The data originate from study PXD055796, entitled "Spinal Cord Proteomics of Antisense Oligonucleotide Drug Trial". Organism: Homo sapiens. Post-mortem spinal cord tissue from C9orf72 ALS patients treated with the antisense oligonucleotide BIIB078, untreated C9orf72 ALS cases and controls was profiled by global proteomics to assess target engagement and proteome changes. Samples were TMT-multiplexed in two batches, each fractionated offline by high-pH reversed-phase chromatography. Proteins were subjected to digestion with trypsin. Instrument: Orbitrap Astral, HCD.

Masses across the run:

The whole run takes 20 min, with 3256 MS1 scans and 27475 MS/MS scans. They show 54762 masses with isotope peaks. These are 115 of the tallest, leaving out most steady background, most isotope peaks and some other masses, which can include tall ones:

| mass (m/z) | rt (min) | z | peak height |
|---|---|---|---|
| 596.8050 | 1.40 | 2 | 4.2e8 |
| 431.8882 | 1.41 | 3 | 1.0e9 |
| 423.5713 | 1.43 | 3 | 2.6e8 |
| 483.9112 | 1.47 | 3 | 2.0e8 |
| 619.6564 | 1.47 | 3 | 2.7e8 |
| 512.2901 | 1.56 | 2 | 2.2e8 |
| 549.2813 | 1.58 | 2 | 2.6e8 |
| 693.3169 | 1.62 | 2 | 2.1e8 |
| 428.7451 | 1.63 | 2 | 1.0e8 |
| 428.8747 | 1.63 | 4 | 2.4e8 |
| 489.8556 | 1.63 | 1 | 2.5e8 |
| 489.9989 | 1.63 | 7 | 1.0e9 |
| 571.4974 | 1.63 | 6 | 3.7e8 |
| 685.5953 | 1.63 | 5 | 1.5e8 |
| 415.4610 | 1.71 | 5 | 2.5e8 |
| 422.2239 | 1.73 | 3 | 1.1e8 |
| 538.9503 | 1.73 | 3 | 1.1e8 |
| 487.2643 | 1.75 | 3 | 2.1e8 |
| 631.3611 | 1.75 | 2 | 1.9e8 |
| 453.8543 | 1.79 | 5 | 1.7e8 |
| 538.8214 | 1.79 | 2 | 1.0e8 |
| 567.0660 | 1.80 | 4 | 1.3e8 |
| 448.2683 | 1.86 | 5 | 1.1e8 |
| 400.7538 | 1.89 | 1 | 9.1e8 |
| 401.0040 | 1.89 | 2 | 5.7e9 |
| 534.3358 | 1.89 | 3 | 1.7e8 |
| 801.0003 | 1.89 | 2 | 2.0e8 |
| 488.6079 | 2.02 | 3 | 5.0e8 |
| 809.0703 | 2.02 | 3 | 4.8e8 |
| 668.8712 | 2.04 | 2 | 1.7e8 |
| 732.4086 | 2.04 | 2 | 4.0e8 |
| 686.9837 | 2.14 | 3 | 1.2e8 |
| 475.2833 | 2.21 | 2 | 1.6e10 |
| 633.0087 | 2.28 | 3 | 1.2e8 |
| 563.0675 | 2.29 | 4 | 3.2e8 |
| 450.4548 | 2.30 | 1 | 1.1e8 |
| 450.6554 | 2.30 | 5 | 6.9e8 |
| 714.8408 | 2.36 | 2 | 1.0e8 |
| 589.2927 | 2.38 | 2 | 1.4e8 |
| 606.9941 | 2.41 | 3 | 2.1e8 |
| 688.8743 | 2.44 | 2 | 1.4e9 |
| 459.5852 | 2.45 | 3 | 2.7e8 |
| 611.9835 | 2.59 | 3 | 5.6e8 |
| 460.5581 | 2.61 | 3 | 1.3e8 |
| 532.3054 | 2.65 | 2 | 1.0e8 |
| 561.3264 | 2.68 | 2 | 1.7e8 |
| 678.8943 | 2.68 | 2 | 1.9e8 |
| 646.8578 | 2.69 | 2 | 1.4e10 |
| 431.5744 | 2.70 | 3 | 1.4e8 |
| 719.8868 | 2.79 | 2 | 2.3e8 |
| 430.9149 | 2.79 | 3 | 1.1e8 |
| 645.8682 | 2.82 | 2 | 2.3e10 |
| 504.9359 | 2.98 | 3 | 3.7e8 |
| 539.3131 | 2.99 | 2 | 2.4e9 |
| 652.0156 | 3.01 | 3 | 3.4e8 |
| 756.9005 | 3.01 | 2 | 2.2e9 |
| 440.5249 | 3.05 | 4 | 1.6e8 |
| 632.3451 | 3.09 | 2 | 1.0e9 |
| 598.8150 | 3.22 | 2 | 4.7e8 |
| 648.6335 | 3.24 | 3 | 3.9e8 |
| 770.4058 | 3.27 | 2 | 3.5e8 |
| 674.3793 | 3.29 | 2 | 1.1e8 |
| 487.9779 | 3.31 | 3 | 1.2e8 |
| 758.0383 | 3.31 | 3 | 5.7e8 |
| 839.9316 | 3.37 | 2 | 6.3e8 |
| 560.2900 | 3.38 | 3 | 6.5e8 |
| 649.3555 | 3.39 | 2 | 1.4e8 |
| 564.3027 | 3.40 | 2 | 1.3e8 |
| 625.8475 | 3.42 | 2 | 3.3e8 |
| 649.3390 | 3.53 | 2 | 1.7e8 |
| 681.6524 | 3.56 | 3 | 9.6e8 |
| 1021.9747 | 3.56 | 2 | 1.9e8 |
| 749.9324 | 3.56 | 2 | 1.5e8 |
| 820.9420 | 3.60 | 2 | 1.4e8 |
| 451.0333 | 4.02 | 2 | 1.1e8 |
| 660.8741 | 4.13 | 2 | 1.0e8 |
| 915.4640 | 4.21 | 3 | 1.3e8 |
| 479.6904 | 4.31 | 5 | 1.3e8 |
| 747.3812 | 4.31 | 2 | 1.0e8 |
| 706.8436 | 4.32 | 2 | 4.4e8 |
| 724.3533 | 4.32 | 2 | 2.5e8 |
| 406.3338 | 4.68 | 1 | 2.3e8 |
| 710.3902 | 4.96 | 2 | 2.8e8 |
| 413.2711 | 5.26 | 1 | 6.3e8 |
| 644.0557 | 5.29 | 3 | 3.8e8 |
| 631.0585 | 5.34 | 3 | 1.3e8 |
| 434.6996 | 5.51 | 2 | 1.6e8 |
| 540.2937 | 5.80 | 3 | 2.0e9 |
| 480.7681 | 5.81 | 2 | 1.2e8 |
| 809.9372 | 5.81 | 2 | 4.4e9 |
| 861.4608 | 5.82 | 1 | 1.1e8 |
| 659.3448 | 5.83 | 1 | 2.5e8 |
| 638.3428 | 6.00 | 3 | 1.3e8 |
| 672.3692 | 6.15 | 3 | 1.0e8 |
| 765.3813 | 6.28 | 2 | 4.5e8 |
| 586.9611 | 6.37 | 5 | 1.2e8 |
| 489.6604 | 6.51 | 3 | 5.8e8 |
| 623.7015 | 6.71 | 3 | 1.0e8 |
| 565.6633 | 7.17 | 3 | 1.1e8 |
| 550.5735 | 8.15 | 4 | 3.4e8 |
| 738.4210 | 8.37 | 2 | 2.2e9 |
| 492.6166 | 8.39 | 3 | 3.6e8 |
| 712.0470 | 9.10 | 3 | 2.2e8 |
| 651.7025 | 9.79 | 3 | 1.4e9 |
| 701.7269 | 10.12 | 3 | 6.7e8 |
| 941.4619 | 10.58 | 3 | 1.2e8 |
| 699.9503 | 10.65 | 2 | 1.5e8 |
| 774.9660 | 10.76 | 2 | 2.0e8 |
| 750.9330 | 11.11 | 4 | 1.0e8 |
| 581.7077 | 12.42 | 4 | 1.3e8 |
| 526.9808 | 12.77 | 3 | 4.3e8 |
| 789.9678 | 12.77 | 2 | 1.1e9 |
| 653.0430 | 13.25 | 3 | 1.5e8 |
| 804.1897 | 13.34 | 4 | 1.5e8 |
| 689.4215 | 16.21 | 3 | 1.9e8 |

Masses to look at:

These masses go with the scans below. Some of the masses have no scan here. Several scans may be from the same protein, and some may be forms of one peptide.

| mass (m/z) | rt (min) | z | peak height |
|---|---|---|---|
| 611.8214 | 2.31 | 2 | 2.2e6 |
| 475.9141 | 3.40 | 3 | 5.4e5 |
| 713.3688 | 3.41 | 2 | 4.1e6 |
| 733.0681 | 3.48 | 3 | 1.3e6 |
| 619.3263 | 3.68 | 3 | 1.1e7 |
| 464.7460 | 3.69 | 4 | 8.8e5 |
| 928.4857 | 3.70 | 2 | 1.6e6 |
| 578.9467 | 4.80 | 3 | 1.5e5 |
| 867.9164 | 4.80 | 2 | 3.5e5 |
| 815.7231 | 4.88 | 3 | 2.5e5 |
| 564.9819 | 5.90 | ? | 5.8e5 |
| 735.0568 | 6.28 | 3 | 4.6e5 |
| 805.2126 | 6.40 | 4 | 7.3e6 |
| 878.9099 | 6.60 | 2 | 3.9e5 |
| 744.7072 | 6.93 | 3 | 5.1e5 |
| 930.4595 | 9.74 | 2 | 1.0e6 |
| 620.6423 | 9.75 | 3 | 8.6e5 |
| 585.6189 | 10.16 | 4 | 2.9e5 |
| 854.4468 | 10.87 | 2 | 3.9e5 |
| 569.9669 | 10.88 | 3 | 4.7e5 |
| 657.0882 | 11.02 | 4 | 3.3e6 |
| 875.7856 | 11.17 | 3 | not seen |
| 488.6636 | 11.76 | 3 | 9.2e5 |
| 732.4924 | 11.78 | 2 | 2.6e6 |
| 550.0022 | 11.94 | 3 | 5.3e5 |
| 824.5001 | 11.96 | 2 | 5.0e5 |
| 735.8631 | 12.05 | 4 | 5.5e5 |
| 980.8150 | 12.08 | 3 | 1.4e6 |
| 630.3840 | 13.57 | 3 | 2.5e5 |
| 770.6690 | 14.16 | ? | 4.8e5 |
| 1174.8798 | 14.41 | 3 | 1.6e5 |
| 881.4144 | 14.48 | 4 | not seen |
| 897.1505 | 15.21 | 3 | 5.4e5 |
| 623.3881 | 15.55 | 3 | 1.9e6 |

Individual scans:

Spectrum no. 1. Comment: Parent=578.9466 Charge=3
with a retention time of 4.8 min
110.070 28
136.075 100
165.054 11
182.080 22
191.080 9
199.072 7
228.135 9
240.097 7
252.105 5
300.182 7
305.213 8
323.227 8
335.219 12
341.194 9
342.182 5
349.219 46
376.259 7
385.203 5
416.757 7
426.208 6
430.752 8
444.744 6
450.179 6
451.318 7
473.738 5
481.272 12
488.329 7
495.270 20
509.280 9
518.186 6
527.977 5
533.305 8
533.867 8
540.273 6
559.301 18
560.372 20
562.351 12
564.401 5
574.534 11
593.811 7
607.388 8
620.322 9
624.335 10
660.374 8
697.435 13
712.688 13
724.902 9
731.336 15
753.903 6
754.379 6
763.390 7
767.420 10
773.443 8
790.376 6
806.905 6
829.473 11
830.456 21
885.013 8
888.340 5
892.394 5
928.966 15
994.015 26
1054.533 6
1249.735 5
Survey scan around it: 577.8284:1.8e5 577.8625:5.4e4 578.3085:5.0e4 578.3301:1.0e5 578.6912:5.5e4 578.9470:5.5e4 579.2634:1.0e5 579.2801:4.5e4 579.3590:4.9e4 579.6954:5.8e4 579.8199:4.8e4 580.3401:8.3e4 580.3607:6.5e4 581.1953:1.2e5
Interpreted peaks: 182.080 -> y1+ | 376.259 -> b1+ | 560.372 -> b3+ | 697.435 -> b4+ | 349.219 -> b4++ | 430.752 -> b5++ | 495.270 -> b6++ | 559.301 -> b7++ | 593.811 -> b8-H2O++ | 110.070 -> immonium H | 136.075 -> immonium Y | 305.213 -> whole tag
Sequence: [TMTpro]-AIAHYEQSADYY, 0.99
From: Alpha-soluble NSF attachment protein (NAPA, P54920) (or a close relative)

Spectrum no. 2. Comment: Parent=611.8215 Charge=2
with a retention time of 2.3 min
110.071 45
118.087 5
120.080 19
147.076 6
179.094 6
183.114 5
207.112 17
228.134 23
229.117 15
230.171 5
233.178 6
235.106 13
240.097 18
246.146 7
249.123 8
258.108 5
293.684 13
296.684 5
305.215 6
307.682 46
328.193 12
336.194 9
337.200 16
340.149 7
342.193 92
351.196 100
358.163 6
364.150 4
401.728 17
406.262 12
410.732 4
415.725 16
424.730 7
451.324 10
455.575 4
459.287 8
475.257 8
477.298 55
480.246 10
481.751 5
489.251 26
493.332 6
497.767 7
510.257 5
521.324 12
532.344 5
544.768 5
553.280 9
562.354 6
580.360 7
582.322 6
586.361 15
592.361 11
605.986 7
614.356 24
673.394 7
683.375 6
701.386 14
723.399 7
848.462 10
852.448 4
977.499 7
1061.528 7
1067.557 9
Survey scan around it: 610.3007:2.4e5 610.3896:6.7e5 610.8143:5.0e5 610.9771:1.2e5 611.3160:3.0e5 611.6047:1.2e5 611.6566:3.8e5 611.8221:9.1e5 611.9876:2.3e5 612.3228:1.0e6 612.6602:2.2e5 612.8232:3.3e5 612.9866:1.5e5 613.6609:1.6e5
Interpreted peaks: 118.087 -> y1+ | 246.146 -> y2+ | 406.262 -> b1+ | 477.298 -> b2+ | 614.356 -> b3+ | 701.386 -> b4+ | 351.196 -> b4++ | 848.462 -> b5+ | 424.730 -> b5++ | 977.499 -> b6+ | 489.251 -> b6++ | 553.280 -> b7++ | 228.134 -> y2-H2O+ | 229.117 -> y2-NH3+ | 358.163 -> y3-NH3+ | 459.287 -> b2-H2O+ | 683.375 -> b4-H2O+ | 342.193 -> b4-H2O++ | 415.725 -> b5-H2O++ | 480.246 -> b6-H2O++ | 544.768 -> b7-NH3++ | 586.361 -> a3+ | 673.394 -> a4+ | 207.112 -> internal-SF-CO | 235.106 -> internal-SF | 240.097 -> internal-EQ-H2O | 258.108 -> internal-EQ | 364.150 -> internal-SFE | 110.071 -> immonium H | 120.080 -> immonium F | 305.215 -> whole tag
Sequence: [TMTpro]-TAHSFEQV, 0.99
From: Serine/threonine-protein kinase DCLK1 (DCLK1, O15075) (or a close relative)

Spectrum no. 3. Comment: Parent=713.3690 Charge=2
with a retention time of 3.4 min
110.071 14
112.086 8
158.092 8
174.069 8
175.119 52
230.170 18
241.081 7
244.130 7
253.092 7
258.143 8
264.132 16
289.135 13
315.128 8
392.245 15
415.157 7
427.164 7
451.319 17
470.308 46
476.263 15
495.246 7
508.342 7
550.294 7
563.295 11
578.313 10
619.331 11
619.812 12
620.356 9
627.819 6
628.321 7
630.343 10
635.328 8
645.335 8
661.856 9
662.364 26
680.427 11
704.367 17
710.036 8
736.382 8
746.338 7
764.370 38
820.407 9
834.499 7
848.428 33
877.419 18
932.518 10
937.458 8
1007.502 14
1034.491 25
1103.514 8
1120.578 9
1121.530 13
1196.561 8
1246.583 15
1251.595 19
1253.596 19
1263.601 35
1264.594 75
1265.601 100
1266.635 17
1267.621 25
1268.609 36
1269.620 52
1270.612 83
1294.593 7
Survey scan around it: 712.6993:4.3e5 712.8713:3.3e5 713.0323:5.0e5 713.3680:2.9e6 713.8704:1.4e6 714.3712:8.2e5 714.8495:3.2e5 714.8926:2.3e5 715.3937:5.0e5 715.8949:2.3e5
Interpreted peaks: 175.119 -> y1+ | 476.263 -> y4+ | 563.295 -> y5+ | 662.364 -> y6+ | 848.428 -> y8+ | 1034.491 -> y10+ | 392.245 -> b1+ | 578.313 -> b3+ | 635.328 -> b4+ | 764.370 -> b5+ | 1007.502 -> b8+ | 1120.578 -> b9+ | 158.092 -> y1-NH3+ | 289.135 -> y2-NH3+ | 645.335 -> y6-NH3+ | 736.382 -> a5+ | 704.367 -> parent-H2O++ | 244.130 -> internal-VSG | 258.143 -> internal-SGL | 112.086 -> immonium R-NH3
Sequence: [TMTpro]-SGEGEVSGLMR, 0.99
From: Transcription intermediary factor 1-beta (TRIM28, Q13263)

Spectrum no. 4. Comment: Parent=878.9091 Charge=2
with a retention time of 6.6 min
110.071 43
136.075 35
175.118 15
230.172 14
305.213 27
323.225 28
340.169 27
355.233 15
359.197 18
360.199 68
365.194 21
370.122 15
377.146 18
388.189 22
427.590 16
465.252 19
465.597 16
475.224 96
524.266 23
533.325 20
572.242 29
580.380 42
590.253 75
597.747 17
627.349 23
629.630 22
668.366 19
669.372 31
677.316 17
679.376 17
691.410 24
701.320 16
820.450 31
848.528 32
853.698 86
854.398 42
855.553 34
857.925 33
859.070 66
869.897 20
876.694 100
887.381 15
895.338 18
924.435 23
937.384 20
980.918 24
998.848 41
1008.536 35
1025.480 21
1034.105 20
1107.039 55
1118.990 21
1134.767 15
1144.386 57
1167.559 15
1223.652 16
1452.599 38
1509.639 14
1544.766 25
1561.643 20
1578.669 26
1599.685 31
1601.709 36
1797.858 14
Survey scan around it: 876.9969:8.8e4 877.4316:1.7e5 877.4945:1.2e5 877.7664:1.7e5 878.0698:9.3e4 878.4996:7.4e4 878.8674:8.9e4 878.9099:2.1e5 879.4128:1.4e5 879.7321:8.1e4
Interpreted peaks: 175.118 -> y1+ | 360.199 -> y3+ | 475.224 -> y4+ | 590.253 -> y5+ | 937.384 -> y8+ | 465.252 -> b1+ | 691.410 -> b3+ | 820.450 -> b4+ | 1167.559 -> b7+ | 572.242 -> y5-H2O+ | 869.897 -> parent-H2O++ | 305.213 -> whole tag
Sequence: [TMTpro]-C[Carbamidomethyl]LLEMTDDDANR, 0.99
From: Focadhesin (FOCAD, Q5VW36)

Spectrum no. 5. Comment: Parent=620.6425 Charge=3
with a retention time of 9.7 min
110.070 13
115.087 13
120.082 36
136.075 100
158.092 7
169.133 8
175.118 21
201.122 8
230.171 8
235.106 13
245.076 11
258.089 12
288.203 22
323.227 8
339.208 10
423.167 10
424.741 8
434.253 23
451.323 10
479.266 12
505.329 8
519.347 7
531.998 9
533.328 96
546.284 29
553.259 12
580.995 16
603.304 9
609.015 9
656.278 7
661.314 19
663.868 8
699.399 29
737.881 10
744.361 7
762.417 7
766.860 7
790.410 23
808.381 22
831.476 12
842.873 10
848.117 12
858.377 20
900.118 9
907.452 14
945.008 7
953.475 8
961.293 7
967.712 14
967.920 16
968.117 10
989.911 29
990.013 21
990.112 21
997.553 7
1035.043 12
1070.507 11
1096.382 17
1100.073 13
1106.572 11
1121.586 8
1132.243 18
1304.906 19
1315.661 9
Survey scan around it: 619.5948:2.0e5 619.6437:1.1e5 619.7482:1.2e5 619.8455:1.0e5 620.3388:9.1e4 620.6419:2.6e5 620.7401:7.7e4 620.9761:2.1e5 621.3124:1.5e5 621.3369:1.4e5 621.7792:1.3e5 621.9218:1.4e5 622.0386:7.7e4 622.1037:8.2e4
Interpreted peaks: 175.118 -> y1+ | 288.203 -> y2+ | 546.284 -> y4+ | 661.314 -> y5+ | 808.381 -> y6+ | 907.452 -> y7+ | 1070.507 -> y8+ | 434.253 -> b1+ | 533.328 -> b2+ | 790.410 -> b4+ | 953.475 -> b5+ | 158.092 -> y1-NH3+ | 505.329 -> a2+ | 762.417 -> a4+ | 245.076 -> internal-DE | 258.089 -> internal-PC[Carbamidomethyl] | 423.167 -> internal-C[Carbamidomethyl]YV | 120.082 -> immonium F | 136.075 -> immonium Y
Sequence: [TMTpro]-EVPC[Carbamidomethyl]YVFDEELR, 0.99
From: Cation-independent mannose-6-phosphate receptor (IGF2R, P11717)

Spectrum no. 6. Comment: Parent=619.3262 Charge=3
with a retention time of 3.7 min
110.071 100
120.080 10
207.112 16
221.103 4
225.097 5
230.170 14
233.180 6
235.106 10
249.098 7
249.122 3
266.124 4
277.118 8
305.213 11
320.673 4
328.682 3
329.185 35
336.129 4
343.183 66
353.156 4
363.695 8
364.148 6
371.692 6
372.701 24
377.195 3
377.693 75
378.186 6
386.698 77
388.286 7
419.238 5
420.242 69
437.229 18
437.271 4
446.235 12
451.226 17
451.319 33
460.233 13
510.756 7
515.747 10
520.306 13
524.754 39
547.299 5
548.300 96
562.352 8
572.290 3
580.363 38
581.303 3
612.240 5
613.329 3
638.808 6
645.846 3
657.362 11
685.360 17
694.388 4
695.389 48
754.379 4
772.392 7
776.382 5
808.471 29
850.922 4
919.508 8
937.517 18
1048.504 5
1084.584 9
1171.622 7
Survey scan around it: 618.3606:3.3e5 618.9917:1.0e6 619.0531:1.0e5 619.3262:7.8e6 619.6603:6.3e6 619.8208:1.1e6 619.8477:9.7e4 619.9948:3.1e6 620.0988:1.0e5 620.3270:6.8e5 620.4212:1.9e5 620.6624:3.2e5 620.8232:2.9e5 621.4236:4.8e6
Interpreted peaks: 451.319 -> y1+ | 580.363 -> y2+ | 695.389 -> y3+ | 808.471 -> y4+ | 937.517 -> y5+ | 1084.584 -> y6+ | 1171.622 -> y7+ | 420.242 -> b1+ | 548.300 -> b2+ | 685.360 -> b3+ | 343.183 -> b3++ | 772.392 -> b4+ | 386.698 -> b4++ | 460.233 -> b5++ | 1048.504 -> b6+ | 524.754 -> b6++ | 581.303 -> b7++ | 638.808 -> b8++ | 562.352 -> y2-H2O+ | 919.508 -> y5-H2O+ | 754.379 -> b4-H2O+ | 377.693 -> b4-H2O++ | 378.186 -> b4-NH3++ | 451.226 -> b5-H2O++ | 515.747 -> b6-H2O++ | 572.290 -> b7-H2O++ | 520.306 -> a2+ | 657.362 -> a3+ | 613.329 -> parent-H2O+++ | 207.112 -> internal-SF-CO | 225.097 -> internal-HS | 235.106 -> internal-SF | 249.122 -> internal-FE-CO | 266.124 -> internal-QH | 277.118 -> internal-FE | 353.156 -> internal-QHS | 364.148 -> internal-SFE | 110.071 -> immonium H | 120.080 -> immonium F | 305.213 -> whole tag
Sequence: [TMTpro]-DQHSFELDEK[TMTpro], 0.99
From: Atlastin-3 (ATL3, Q6DD88)

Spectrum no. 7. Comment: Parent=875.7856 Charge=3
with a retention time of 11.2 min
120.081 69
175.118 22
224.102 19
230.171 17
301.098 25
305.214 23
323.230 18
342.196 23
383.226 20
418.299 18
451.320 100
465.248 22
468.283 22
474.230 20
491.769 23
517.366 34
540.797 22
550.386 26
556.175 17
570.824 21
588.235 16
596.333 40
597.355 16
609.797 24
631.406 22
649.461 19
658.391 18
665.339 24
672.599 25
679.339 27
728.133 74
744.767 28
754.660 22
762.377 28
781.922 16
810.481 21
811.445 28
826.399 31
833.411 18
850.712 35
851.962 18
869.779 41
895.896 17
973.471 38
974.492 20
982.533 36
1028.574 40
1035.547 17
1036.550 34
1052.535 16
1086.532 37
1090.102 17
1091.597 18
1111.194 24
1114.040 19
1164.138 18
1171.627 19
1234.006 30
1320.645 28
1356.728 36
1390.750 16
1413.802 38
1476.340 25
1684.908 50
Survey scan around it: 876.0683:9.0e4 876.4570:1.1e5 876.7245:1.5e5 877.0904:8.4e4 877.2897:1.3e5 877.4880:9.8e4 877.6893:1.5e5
Interpreted peaks: 451.320 -> y1+ | 550.386 -> y2+ | 649.461 -> y3+ | 468.283 -> b1+ | 596.333 -> b2+ | 826.399 -> b4+ | 973.471 -> b5+ | 1086.532 -> b6+ | 869.779 -> parent-NH3+++ | 120.081 -> immonium F | 305.214 -> whole tag
Sequence: [TMTpro]-YQDDFLLDESEC[Carbamidomethyl]RVVK[TMTpro] via the M+1 peak, 0.99
From: Serine/threonine-protein kinase DCLK1 (DCLK1, O15075)

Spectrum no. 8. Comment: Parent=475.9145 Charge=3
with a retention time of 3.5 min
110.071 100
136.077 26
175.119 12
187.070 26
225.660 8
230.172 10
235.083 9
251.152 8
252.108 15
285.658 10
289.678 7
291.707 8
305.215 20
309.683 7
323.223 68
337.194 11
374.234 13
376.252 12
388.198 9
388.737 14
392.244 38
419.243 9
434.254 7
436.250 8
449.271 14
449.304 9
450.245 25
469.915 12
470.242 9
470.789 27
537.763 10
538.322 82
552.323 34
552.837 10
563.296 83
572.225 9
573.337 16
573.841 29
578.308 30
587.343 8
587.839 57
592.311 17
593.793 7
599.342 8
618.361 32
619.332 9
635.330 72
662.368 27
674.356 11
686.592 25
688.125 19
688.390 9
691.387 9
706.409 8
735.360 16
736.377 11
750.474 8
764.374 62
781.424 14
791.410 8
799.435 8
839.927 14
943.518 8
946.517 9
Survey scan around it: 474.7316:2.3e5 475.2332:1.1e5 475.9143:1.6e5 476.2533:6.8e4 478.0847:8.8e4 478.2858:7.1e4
Same neutral mass as scan 3, in a different charge state and at about the same time. Shared peaks include that scan's b1+, b3+, b4+, b5+, y1+, y5+ and y6+.
Interpreted peaks: 175.119 -> y1+ | 419.243 -> y3+ | 563.296 -> y5+ | 662.368 -> y6+ | 791.410 -> y7+ | 392.244 -> b1+ | 449.271 -> b2+ | 578.308 -> b3+ | 635.330 -> b4+ | 764.374 -> b5+ | 736.377 -> a5+ | 469.915 -> parent-H2O+++ | 470.242 -> parent-NH3+++ | 305.215 -> whole tag
Sequence: [TMTpro]-SGEGEVSGLMR, 0.99
From: Transcription intermediary factor 1-beta (TRIM28, Q13263)

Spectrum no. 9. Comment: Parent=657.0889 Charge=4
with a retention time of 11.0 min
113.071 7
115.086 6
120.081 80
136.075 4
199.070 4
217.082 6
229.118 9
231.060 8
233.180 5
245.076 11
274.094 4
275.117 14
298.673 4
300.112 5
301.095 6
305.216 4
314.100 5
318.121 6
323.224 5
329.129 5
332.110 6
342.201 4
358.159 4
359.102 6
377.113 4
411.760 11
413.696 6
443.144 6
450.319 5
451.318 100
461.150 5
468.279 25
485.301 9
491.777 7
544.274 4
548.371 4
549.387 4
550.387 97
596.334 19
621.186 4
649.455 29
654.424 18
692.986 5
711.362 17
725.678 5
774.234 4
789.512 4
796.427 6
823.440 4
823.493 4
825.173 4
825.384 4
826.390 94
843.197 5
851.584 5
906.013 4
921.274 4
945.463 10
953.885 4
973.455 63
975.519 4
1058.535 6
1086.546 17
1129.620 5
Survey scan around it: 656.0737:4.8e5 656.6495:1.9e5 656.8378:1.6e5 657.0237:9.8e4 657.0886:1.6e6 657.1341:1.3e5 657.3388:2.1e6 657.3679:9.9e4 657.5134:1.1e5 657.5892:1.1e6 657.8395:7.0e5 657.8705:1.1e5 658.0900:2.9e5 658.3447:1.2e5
Interpreted peaks: 451.318 -> y1+ | 550.387 -> y2+ | 649.455 -> y3+ | 468.279 -> b1+ | 596.334 -> b2+ | 711.362 -> b3+ | 826.390 -> b4+ | 973.455 -> b5+ | 1086.546 -> b6+ | 945.463 -> a5+ | 199.070 -> internal-ES-H2O | 217.082 -> internal-ES | 229.118 -> internal-LD | 231.060 -> internal-DD | 245.076 -> internal-DE | 314.100 -> internal-DES-H2O | 332.110 -> internal-DES | 342.201 -> internal-LLD | 358.159 -> internal-LDE | 359.102 -> internal-SEC[Carbamidomethyl]-H2O | 377.113 -> internal-SEC[Carbamidomethyl] | 461.150 -> internal-DESE | 120.081 -> immonium F | 136.075 -> immonium Y | 305.216 -> whole tag
Sequence: [TMTpro]-YQDDFLLDESEC[Carbamidomethyl]RVVK[TMTpro] via the M+1 peak, 0.90
From: Serine/threonine-protein kinase DCLK1 (DCLK1, O15075)

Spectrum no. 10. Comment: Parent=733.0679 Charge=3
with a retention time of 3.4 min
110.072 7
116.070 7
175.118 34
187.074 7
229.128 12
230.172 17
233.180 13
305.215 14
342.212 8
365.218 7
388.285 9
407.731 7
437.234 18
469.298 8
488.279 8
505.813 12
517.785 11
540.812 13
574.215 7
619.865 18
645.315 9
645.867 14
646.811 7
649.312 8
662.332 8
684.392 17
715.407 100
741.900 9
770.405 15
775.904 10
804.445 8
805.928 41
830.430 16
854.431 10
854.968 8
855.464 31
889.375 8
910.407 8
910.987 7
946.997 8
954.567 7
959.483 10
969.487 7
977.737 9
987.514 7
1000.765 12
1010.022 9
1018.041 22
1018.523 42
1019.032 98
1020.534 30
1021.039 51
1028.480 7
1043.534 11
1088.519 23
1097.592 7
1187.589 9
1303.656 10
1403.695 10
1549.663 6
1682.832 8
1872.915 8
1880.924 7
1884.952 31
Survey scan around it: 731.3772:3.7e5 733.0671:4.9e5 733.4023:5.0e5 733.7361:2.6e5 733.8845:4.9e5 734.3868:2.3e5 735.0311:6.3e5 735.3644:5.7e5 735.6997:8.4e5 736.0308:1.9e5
Interpreted peaks: 175.118 -> y1+ | 488.279 -> y4+ | 715.407 -> y7+ | 830.430 -> y8+ | 959.483 -> y9+ | 1088.519 -> y10+ | 1187.589 -> y11+ | 505.813 -> b4++ | 619.865 -> b6++ | 684.392 -> b7++ | 741.900 -> b8++ | 770.405 -> b9++ | 805.928 -> b10++ | 855.464 -> b11++ | 229.128 -> y2-NH3+ | 342.212 -> y3-NH3+ | 910.987 -> b12-H2O++ | 305.215 -> whole tag
Sequence: [TMTpro]-GK[TMTpro]SEVEEN[Deamidated]GAVEIAR, 0.99
From: cAMP-dependent protein kinase type II-beta regulatory subunit (PRKAR2B, P31323)

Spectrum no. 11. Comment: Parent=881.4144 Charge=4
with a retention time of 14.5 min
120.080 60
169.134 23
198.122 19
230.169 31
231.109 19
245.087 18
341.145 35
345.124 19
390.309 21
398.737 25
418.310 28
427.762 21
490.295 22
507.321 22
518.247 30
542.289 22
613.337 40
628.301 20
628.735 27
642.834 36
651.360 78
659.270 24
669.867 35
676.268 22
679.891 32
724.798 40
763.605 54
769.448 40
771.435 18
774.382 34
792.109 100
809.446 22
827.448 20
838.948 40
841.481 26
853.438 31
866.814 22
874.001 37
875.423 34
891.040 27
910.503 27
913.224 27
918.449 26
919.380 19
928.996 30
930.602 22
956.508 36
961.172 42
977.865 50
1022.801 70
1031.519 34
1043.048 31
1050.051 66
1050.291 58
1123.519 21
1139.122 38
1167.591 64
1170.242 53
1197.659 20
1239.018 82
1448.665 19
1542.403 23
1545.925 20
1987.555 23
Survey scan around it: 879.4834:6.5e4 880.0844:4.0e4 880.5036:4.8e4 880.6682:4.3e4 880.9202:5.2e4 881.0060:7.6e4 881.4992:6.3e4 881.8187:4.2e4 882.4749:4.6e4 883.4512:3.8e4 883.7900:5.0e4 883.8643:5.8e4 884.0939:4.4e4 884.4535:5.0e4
Interpreted peaks: 918.449 -> y8+ | 1031.519 -> y9+ | 809.446 -> b4+ | 956.508 -> b5+ | 659.270 -> y6-NH3+ | 120.080 -> immonium F
Sequence: [TMTpro]-TQQFFDEM[Oxidation]ADPDLLEESSSLLEPSEMGR via the M+1 peak, 0.50; or [TMTpro]-TQQFFDEMADP[Oxidation]DLLEESSSLLEPSEMGR via the M+1 peak, 0.10
The site of the modification is ambiguous.
From: V-type proton ATPase 116 kDa subunit a 1 (ATP6V0A1, Q93050), if the peptide is right

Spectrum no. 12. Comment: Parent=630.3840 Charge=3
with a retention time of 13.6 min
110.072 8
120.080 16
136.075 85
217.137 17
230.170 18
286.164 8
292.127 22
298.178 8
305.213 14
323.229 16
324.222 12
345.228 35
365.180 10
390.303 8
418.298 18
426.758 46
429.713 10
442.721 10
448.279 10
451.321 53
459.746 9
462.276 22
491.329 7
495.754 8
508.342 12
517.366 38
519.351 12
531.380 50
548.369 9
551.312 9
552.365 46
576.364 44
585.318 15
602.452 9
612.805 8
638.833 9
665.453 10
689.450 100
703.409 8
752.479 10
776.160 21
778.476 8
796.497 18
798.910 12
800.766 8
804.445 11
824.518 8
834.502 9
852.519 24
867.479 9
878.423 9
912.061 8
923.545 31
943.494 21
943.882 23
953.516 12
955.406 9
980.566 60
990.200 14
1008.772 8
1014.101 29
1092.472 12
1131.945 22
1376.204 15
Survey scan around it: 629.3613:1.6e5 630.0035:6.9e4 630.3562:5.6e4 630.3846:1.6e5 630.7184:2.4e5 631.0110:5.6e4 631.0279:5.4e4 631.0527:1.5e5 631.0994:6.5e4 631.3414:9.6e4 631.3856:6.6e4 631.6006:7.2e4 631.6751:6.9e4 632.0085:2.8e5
Interpreted peaks: 451.321 -> y1+ | 552.365 -> y2+ | 665.453 -> y3+ | 796.497 -> y4+ | 576.364 -> b3+ | 689.450 -> b4+ | 852.519 -> b5+ | 923.545 -> b6+ | 980.566 -> b7+ | 324.222 -> y3-H2O++ | 778.476 -> y4-H2O+ | 834.502 -> b5-H2O+ | 548.369 -> a3+ | 824.518 -> a5+ | 292.127 -> internal-YAG | 136.075 -> immonium Y | 305.213 -> whole tag
Sequence: [TMTpro]-TGILYAGIMLTK[TMTpro], 0.99
From: Trifunctional purine biosynthetic protein adenosine-3 (GART, P22102)

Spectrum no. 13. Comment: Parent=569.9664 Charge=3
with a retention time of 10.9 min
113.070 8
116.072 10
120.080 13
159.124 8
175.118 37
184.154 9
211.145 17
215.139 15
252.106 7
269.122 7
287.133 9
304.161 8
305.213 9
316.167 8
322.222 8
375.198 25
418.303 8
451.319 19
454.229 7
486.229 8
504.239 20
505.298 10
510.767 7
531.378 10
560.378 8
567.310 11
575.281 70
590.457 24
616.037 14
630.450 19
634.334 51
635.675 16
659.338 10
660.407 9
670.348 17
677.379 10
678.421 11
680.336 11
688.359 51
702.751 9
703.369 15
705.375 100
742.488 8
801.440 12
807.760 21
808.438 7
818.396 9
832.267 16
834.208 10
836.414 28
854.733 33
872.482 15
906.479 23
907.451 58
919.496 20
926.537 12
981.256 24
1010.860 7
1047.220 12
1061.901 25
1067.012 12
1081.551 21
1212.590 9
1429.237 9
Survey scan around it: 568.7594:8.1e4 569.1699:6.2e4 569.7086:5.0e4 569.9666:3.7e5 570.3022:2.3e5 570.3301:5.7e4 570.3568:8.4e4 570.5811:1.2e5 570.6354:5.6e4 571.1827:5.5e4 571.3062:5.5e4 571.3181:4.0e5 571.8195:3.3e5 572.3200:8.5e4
Interpreted peaks: 175.118 -> y1+ | 304.161 -> y2+ | 375.198 -> y3+ | 504.239 -> y4+ | 575.281 -> y5+ | 688.359 -> y6+ | 801.440 -> y7+ | 872.482 -> y8+ | 505.298 -> b2+ | 634.334 -> b3+ | 705.375 -> b4+ | 836.414 -> b5+ | 907.451 -> b6+ | 287.133 -> y2-NH3+ | 486.229 -> y4-H2O+ | 670.348 -> y6-H2O+ | 818.396 -> b5-H2O+ | 677.379 -> a4+ | 316.167 -> internal-MAL | 305.213 -> whole tag
Sequence: [TMTpro]-EAEAMALLAEAER, 0.99
From: Alpha-soluble NSF attachment protein (NAPA, P54920)

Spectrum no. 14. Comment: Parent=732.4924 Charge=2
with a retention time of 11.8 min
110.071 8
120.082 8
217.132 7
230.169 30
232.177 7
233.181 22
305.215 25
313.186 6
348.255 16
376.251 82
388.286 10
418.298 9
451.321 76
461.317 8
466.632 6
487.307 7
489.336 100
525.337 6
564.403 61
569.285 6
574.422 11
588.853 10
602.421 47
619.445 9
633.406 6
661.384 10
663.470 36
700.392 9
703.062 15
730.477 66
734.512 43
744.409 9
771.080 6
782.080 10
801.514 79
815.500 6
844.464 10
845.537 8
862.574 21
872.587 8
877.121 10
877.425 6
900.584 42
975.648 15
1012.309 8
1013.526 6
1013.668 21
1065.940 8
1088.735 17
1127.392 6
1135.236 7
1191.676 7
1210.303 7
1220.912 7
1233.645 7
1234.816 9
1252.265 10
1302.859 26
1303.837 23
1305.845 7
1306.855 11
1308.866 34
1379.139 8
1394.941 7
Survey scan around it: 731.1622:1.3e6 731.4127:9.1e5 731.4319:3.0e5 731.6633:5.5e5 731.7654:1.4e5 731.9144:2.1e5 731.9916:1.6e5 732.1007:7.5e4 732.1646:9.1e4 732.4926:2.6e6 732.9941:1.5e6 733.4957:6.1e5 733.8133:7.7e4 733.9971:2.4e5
Interpreted peaks: 451.321 -> y1+ | 564.403 -> y2+ | 734.512 -> y4+ | 862.574 -> y5+ | 975.648 -> y6+ | 1088.735 -> y7+ | 376.251 -> b1+ | 489.336 -> b2+ | 602.421 -> b3+ | 730.477 -> b4+ | 900.584 -> b6+ | 1013.668 -> b7+ | 845.537 -> y5-NH3+ | 348.255 -> a1+ | 574.422 -> a3+ | 872.587 -> a6+ | 305.215 -> whole tag
Sequence: [TMTpro]-ALLQLGLK[TMTpro], 0.99
From: GPI ethanolamine phosphate transferase 3, catalytic subunit (PIGO, Q8TEQ8)

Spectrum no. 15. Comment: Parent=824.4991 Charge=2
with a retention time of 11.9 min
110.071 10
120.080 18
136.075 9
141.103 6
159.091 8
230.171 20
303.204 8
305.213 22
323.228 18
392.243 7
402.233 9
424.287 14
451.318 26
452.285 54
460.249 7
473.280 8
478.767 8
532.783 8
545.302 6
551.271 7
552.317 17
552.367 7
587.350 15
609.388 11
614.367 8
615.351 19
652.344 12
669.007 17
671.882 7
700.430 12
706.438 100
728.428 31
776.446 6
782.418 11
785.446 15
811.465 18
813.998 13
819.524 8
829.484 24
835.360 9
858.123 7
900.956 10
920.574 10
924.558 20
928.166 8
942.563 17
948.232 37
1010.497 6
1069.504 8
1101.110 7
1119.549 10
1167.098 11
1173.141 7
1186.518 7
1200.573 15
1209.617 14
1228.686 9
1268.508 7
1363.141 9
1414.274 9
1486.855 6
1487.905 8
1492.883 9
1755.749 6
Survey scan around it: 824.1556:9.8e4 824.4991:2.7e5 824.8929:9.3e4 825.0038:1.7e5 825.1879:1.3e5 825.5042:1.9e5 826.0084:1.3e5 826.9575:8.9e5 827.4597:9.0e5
Interpreted peaks: 451.318 -> y1+ | 552.367 -> y2+ | 609.388 -> y3+ | 706.438 -> y4+ | 819.524 -> y5+ | 920.574 -> y6+ | 452.285 -> b1+ | 615.351 -> b2+ | 728.428 -> b3+ | 829.484 -> b4+ | 942.563 -> b5+ | 811.465 -> b4-H2O+ | 924.558 -> b5-H2O+ | 424.287 -> a1+ | 587.350 -> a2+ | 700.430 -> a3+ | 120.080 -> immonium F | 136.075 -> immonium Y | 305.213 -> whole tag
Sequence: [TMTpro]-FYLTLPGTK[TMTpro], 0.99
From: Dedicator of cytokinesis protein 5 (DOCK5, Q9H7D0)

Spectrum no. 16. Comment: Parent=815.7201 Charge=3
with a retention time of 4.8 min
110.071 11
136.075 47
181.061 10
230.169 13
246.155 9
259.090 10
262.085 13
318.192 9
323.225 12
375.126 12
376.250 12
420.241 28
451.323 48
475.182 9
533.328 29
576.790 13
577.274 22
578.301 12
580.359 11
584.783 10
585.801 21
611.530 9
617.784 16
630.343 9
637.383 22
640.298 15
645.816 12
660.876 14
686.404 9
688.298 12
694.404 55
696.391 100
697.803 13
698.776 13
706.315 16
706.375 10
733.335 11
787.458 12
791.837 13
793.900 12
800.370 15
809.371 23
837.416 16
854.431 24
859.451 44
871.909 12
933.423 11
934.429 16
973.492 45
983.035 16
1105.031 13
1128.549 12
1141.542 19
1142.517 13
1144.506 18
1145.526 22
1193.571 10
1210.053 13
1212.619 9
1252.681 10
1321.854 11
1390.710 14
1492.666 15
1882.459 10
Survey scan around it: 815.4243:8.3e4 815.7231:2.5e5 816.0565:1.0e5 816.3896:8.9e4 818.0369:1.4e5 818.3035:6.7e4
Interpreted peaks: 451.323 -> y1+ | 580.359 -> y2+ | 637.383 -> y3+ | 694.404 -> y4+ | 854.431 -> y5+ | 420.241 -> b1+ | 533.328 -> b2+ | 696.391 -> b3+ | 859.451 -> b4+ | 973.492 -> b5+ | 1492.666 -> b9+ | 837.416 -> y5-NH3+ | 1193.571 -> y8-H2O+ | 259.090 -> internal-EE | 262.085 -> internal-NM[Oxidation] | 136.075 -> immonium Y
Sequence: [TMTpro]-DIYYNNM[Oxidation]EEVC[Carbamidomethyl]GGEK[TMTpro], 0.99
From: Atlastin-3 (ATL3, Q6DD88)

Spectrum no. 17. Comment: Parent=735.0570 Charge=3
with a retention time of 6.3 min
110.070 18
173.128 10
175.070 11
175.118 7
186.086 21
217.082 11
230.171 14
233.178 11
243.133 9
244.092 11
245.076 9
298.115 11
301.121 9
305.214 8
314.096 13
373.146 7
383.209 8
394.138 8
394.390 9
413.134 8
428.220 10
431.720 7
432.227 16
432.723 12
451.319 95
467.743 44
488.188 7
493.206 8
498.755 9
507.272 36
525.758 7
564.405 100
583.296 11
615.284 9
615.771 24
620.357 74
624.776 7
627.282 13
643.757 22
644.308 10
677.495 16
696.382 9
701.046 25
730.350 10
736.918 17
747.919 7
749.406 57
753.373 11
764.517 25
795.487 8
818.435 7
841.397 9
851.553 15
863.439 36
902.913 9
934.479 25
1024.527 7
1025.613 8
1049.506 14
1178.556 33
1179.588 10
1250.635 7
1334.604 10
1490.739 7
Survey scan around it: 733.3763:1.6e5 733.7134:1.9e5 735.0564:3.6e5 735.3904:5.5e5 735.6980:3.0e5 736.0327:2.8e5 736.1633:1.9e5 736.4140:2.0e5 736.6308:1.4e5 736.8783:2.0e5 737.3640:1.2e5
Interpreted peaks: 451.319 -> y1+ | 564.405 -> y2+ | 677.495 -> y3+ | 764.517 -> y4+ | 851.553 -> y5+ | 1025.613 -> y7+ | 507.272 -> b2+ | 620.357 -> b3+ | 749.406 -> b4+ | 863.439 -> b5+ | 934.479 -> b6+ | 1049.506 -> b7+ | 1178.556 -> b8+ | 1334.604 -> b10-H2O+ | 175.070 -> internal-SS | 186.086 -> internal-NA | 217.082 -> internal-ES | 243.133 -> internal-IE | 244.092 -> internal-EN | 245.076 -> internal-DE | 305.214 -> whole tag
Sequence: [TMTpro]-SDIENADESSSSILK[TMTpro], 0.99
From: Electrogenic sodium bicarbonate cotransporter 1 (SLC4A4, Q9Y6R1)

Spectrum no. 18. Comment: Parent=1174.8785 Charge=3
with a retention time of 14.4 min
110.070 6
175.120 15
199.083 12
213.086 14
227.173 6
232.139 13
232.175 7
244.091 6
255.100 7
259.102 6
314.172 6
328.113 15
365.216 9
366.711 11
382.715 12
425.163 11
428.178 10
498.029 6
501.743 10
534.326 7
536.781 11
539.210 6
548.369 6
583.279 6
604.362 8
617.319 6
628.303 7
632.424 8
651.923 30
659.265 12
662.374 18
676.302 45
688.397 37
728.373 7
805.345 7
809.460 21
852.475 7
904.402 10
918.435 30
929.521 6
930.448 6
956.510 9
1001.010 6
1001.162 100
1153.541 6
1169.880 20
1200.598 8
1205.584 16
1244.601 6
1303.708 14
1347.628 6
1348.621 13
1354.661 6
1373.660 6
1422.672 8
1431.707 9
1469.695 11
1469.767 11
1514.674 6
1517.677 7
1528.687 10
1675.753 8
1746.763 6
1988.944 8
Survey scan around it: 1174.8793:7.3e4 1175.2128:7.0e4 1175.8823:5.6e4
Interpreted peaks: 175.120 -> y1+ | 232.139 -> y2+ | 676.302 -> y6+ | 805.345 -> y7+ | 918.435 -> y8+ | 1205.584 -> y11+ | 1988.944 -> y18+ | 534.326 -> b2+ | 662.374 -> b3+ | 809.460 -> b4+ | 956.510 -> b5+ | 1200.598 -> b7+ | 1347.628 -> b8+ | 1354.661 -> b9-CH4SO+ | 1469.695 -> b10-CH4SO+ | 328.113 -> internal-DPD | 539.210 -> internal-FFDE | 1348.621 -> b8+ M+1
Sequence: [TMTpro]-TQQFFDEM[Oxidation]ADPDLLEESSSLLEPSEMGR via the M+1 peak, 0.85
From: V-type proton ATPase 116 kDa subunit a 1 (ATP6V0A1, Q93050)

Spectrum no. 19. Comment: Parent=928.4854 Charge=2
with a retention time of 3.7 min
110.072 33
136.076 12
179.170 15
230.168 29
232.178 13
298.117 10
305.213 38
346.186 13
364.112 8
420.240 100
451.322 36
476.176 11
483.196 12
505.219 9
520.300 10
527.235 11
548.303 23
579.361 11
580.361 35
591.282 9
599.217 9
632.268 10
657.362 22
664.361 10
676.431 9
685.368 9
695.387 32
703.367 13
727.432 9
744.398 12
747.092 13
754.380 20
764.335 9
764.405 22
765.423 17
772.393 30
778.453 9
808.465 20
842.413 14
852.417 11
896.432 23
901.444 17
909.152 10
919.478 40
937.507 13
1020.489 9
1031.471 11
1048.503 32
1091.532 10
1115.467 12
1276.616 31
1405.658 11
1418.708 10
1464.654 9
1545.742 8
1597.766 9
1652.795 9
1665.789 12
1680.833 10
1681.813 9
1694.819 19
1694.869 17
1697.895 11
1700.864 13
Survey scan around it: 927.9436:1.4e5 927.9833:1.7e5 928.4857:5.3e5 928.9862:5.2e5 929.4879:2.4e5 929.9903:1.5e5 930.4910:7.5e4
Same neutral mass as scan 6, at another charge and at about the same time. The peaks in common include that scan's b3+, b4+, b6+, y1+, y2+, y3+, y4+ and y5+.
Interpreted peaks: 451.322 -> y1+ | 580.361 -> y2+ | 695.387 -> y3+ | 808.465 -> y4+ | 937.507 -> y5+ | 420.240 -> b1+ | 548.303 -> b2+ | 685.368 -> b3+ | 772.393 -> b4+ | 1048.503 -> b6+ | 1276.616 -> b8+ | 1405.658 -> b9+ | 1418.708 -> y9-H2O+ | 754.380 -> b4-H2O+ | 901.444 -> b5-H2O+ | 1031.471 -> b6-NH3+ | 520.300 -> a2+ | 657.362 -> a3+ | 744.398 -> a4+ | 919.478 -> parent-H2O++ | 110.072 -> immonium H | 305.213 -> whole tag
Sequence: [TMTpro]-DQHSFELDEK[TMTpro], 0.99
From: Atlastin-3 (ATL3, Q6DD88)

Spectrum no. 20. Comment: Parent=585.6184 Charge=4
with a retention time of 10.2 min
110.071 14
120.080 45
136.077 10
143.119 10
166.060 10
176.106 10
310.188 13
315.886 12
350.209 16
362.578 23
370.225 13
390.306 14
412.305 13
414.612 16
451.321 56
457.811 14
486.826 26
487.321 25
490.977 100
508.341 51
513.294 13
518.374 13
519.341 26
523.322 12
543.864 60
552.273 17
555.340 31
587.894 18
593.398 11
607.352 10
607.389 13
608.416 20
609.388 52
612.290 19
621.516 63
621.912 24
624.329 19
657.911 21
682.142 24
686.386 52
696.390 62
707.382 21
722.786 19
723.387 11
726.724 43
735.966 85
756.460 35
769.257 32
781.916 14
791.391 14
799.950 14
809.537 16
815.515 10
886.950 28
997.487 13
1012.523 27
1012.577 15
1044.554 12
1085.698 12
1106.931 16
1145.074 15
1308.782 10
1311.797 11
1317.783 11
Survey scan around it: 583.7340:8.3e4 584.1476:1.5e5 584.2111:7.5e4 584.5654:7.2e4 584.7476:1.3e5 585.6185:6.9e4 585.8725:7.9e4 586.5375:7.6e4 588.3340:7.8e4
Interpreted peaks: 451.321 -> y1+ | 508.341 -> y2+ | 609.388 -> y3+ | 756.460 -> y4+ | 487.321 -> b3++ | 543.864 -> b4++ | 593.398 -> b5++ | 621.912 -> b6++ | 735.966 -> b8++ | 490.977 -> b8+++ | 370.225 -> y4-NH3++ | 110.071 -> immonium H | 120.080 -> immonium F
Sequence: [TMTpro]-K[TMTpro]VHLVGIDIFTGK[TMTpro], 0.99
From: Eukaryotic translation initiation factor 5A-1 (EIF5A, P63241) (or a close relative)

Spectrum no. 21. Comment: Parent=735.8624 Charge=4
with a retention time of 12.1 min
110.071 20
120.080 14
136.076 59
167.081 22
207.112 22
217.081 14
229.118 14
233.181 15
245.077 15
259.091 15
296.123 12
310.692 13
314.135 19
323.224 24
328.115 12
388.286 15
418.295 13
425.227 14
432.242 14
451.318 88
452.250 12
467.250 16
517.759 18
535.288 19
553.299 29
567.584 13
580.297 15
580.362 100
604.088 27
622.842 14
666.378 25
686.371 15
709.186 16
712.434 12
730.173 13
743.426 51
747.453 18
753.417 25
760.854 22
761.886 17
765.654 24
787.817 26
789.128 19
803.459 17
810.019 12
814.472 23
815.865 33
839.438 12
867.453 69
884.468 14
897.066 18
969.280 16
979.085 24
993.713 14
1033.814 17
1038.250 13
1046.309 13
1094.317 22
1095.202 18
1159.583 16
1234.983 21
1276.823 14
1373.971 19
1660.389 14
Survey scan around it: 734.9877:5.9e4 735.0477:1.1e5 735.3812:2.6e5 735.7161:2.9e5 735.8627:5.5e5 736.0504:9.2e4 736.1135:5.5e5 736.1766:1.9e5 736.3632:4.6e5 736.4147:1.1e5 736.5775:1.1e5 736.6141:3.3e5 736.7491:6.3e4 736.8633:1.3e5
Interpreted peaks: 451.318 -> y1+ | 580.362 -> y2+ | 743.426 -> y3+ | 814.472 -> y4+ | 1159.583 -> y7+ | 580.297 -> y7++ | 452.250 -> b1+ | 553.299 -> b2+ | 666.378 -> b3+ | 753.417 -> b4+ | 867.453 -> b5+ | 815.865 -> y11-NH3++ | 535.288 -> b2-H2O+ | 803.459 -> b5-CH4SO+ | 217.081 -> internal-SE | 229.118 -> internal-LD | 245.077 -> internal-DE | 259.091 -> internal-EE | 296.123 -> internal-PSE-H2O | 314.135 -> internal-PSE | 136.076 -> immonium Y
Sequence: [TMTpro]-M[Oxidation]TLSNPSELDELMSEEAYEK[TMTpro], 0.99
From: Glycine cleavage system H protein, mitochondrial (GCSH, P23434)

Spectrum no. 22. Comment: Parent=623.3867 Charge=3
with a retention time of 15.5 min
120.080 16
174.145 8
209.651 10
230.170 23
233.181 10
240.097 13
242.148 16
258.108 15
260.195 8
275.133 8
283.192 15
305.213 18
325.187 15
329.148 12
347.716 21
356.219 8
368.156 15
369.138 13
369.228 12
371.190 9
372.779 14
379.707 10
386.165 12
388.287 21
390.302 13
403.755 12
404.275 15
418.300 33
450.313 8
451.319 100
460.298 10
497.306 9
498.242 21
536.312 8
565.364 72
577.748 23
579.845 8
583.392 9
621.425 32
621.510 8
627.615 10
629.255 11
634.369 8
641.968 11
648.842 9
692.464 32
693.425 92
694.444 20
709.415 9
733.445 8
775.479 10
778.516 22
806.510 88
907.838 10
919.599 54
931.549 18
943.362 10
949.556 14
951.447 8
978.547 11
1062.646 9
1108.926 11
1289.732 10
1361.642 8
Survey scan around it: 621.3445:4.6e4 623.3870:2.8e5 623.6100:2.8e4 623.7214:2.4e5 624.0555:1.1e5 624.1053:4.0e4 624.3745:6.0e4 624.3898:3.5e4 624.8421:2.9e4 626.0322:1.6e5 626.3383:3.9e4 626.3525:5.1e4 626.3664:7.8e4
Interpreted peaks: 451.319 -> y1+ | 692.464 -> y3+ | 949.556 -> y5+ | 1062.646 -> y6+ | 418.300 -> b1+ | 806.510 -> b4+ | 919.599 -> b5+ | 931.549 -> y5-H2O+ | 390.302 -> a1+ | 778.516 -> a4+ | 368.156 -> internal-QEQ-H2O | 371.190 -> internal-IQE | 386.165 -> internal-QEQ | 120.080 -> immonium F | 305.213 -> whole tag
Sequence: [TMTpro]-IIQFIQEQLK[TMTpro], 0.99
From: von Willebrand factor A domain-containing protein 3B (VWA3B, Q502W6)

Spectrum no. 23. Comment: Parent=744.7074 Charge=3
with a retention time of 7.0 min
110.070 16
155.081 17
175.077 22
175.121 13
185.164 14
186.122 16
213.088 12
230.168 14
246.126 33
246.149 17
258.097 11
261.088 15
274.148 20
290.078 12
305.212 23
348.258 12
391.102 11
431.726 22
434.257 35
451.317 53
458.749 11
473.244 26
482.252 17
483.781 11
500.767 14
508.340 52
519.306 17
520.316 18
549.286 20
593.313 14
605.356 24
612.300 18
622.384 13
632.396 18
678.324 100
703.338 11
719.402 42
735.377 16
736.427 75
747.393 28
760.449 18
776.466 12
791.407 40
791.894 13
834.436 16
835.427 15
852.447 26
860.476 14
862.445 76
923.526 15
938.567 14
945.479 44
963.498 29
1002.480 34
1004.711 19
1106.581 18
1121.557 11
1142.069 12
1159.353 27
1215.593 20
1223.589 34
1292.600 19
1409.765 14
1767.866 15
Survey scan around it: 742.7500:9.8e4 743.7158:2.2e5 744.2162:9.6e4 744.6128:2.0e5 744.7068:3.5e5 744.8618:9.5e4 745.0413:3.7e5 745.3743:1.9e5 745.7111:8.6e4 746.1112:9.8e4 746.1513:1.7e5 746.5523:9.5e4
Interpreted peaks: 451.317 -> y1+ | 508.340 -> y2+ | 622.384 -> y3+ | 736.427 -> y4+ | 434.257 -> b1+ | 549.286 -> b2+ | 678.324 -> b3+ | 791.407 -> b4+ | 862.445 -> b5+ | 963.498 -> b6+ | 1223.589 -> b8+ | 605.356 -> y3-NH3+ | 719.402 -> y4-NH3+ | 1121.557 -> y7-NH3+ | 945.479 -> b6-H2O+ | 261.088 -> internal-ME | 290.078 -> internal-EC[Carbamidomethyl] | 305.212 -> whole tag
Sequence: [TMTpro]-EDEIATMEC[Carbamidomethyl]INNGK[TMTpro], 0.99
From: 4-trimethylaminobutyraldehyde dehydrogenase (ALDH9A1, P49189)

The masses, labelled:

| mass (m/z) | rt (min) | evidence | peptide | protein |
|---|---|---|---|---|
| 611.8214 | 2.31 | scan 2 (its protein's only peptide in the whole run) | [TMTpro]-TAHSFEQV | DCLK1 (or a close relative) (rests on one peptide) |
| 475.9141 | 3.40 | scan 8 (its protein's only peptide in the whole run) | [TMTpro]-SGEGEVSGLMR | TRIM28 (rests on one peptide) |
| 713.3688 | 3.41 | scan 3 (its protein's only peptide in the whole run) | [TMTpro]-SGEGEVSGLMR | TRIM28 (rests on one peptide) |
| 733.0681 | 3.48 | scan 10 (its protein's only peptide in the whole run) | [TMTpro]-GK[TMTpro]SEVEEN[Deamidated]GAVEIAR | PRKAR2B (rests on one peptide) |
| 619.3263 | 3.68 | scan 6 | [TMTpro]-DQHSFELDEK[TMTpro] | ATL3 |
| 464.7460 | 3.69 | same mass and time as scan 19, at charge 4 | [TMTpro]-DQHSFELDEK[TMTpro] | ATL3 |
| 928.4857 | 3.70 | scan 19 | [TMTpro]-DQHSFELDEK[TMTpro] | ATL3 |
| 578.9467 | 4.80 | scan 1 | [TMTpro]-AIAHYEQSADYY | NAPA (or a close relative) |
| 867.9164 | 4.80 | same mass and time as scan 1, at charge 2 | [TMTpro]-AIAHYEQSADYY | NAPA (or a close relative) |
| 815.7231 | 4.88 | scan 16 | [TMTpro]-DIYYNNM[Oxidation]EEVC[Carbamidomethyl]GGEK[TMTpro] | ATL3 |
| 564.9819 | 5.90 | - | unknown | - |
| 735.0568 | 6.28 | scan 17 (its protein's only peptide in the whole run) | [TMTpro]-SDIENADESSSSILK[TMTpro] | SLC4A4 (rests on one peptide) |
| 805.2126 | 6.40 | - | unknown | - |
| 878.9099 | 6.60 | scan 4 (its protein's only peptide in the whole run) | [TMTpro]-C[Carbamidomethyl]LLEMTDDDANR | FOCAD (rests on one peptide) |
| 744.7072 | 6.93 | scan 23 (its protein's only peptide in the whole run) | [TMTpro]-EDEIATMEC[Carbamidomethyl]INNGK[TMTpro] | ALDH9A1 (rests on one peptide) |
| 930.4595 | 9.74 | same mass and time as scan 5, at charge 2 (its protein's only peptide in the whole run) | [TMTpro]-EVPC[Carbamidomethyl]YVFDEELR | IGF2R (rests on one peptide) |
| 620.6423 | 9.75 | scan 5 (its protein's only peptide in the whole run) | [TMTpro]-EVPC[Carbamidomethyl]YVFDEELR | IGF2R (rests on one peptide) |
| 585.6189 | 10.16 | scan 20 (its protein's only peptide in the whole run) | [TMTpro]-K[TMTpro]VHLVGIDIFTGK[TMTpro] | EIF5A (or a close relative) (rests on one peptide) |
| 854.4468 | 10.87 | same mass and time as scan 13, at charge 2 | [TMTpro]-EAEAMALLAEAER | NAPA |
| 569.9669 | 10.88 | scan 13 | [TMTpro]-EAEAMALLAEAER | NAPA |
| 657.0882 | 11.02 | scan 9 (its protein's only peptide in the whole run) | [TMTpro]-YQDDFLLDESEC[Carbamidomethyl]RVVK[TMTpro] via the M+1 peak | DCLK1 (rests on one peptide) |
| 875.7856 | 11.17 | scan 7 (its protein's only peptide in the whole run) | [TMTpro]-YQDDFLLDESEC[Carbamidomethyl]RVVK[TMTpro] via the M+1 peak | DCLK1 (rests on one peptide) |
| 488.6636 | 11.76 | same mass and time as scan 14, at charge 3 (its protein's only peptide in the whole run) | [TMTpro]-ALLQLGLK[TMTpro] | PIGO (rests on one peptide) |
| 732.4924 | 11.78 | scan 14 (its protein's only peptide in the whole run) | [TMTpro]-ALLQLGLK[TMTpro] | PIGO (rests on one peptide) |
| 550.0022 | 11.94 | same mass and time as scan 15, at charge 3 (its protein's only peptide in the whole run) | [TMTpro]-FYLTLPGTK[TMTpro] | DOCK5 (rests on one peptide) |
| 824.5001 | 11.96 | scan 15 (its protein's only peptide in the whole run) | [TMTpro]-FYLTLPGTK[TMTpro] | DOCK5 (rests on one peptide) |
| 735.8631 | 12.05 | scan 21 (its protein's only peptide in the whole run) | [TMTpro]-M[Oxidation]TLSNPSELDELMSEEAYEK[TMTpro] | GCSH (rests on one peptide) |
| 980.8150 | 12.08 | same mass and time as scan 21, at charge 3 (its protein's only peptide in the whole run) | [TMTpro]-M[Oxidation]TLSNPSELDELMSEEAYEK[TMTpro] | GCSH (rests on one peptide) |
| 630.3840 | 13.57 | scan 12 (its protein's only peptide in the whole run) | [TMTpro]-TGILYAGIMLTK[TMTpro] | GART (rests on one peptide) |
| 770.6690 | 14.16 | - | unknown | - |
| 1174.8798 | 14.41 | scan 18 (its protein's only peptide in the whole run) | [TMTpro]-TQQFFDEM[Oxidation]ADPDLLEESSSLLEPSEMGR via the M+1 peak | ATP6V0A1 (rests on one peptide) |
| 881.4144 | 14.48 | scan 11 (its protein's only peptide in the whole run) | [TMTpro]-TQQFFDEM[Oxidation]ADPDLLEESSSLLEPSEMGR via the M+1 peak (only a guess) | ATP6V0A1, if the peptide is right (rests on one peptide) |
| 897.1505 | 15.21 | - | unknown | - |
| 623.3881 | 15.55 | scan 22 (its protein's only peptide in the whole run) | [TMTpro]-IIQFIQEQLK[TMTpro] | VWA3B (rests on one peptide) |

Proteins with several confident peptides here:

- Scans 1 and 13: 2 peptides of Alpha-soluble NSF attachment protein (NAPA, P54920). These scans cover residues 7-19 and 141-152 of its 295 residues. 1 of the peptides could also come from a close relative.
- Scans 2, 7 and 9: 2 peptides of Serine/threonine-protein kinase DCLK1 (DCLK1, O15075). These scans cover residues 209-216 and 265-280 of its 740 residues. 1 of the peptides could also come from a close relative.
- Scans 6, 16 and 19: 2 peptides of Atlastin-3 (ATL3, Q6DD88). These scans cover residues 35-44 and 361-375 of its 541 residues.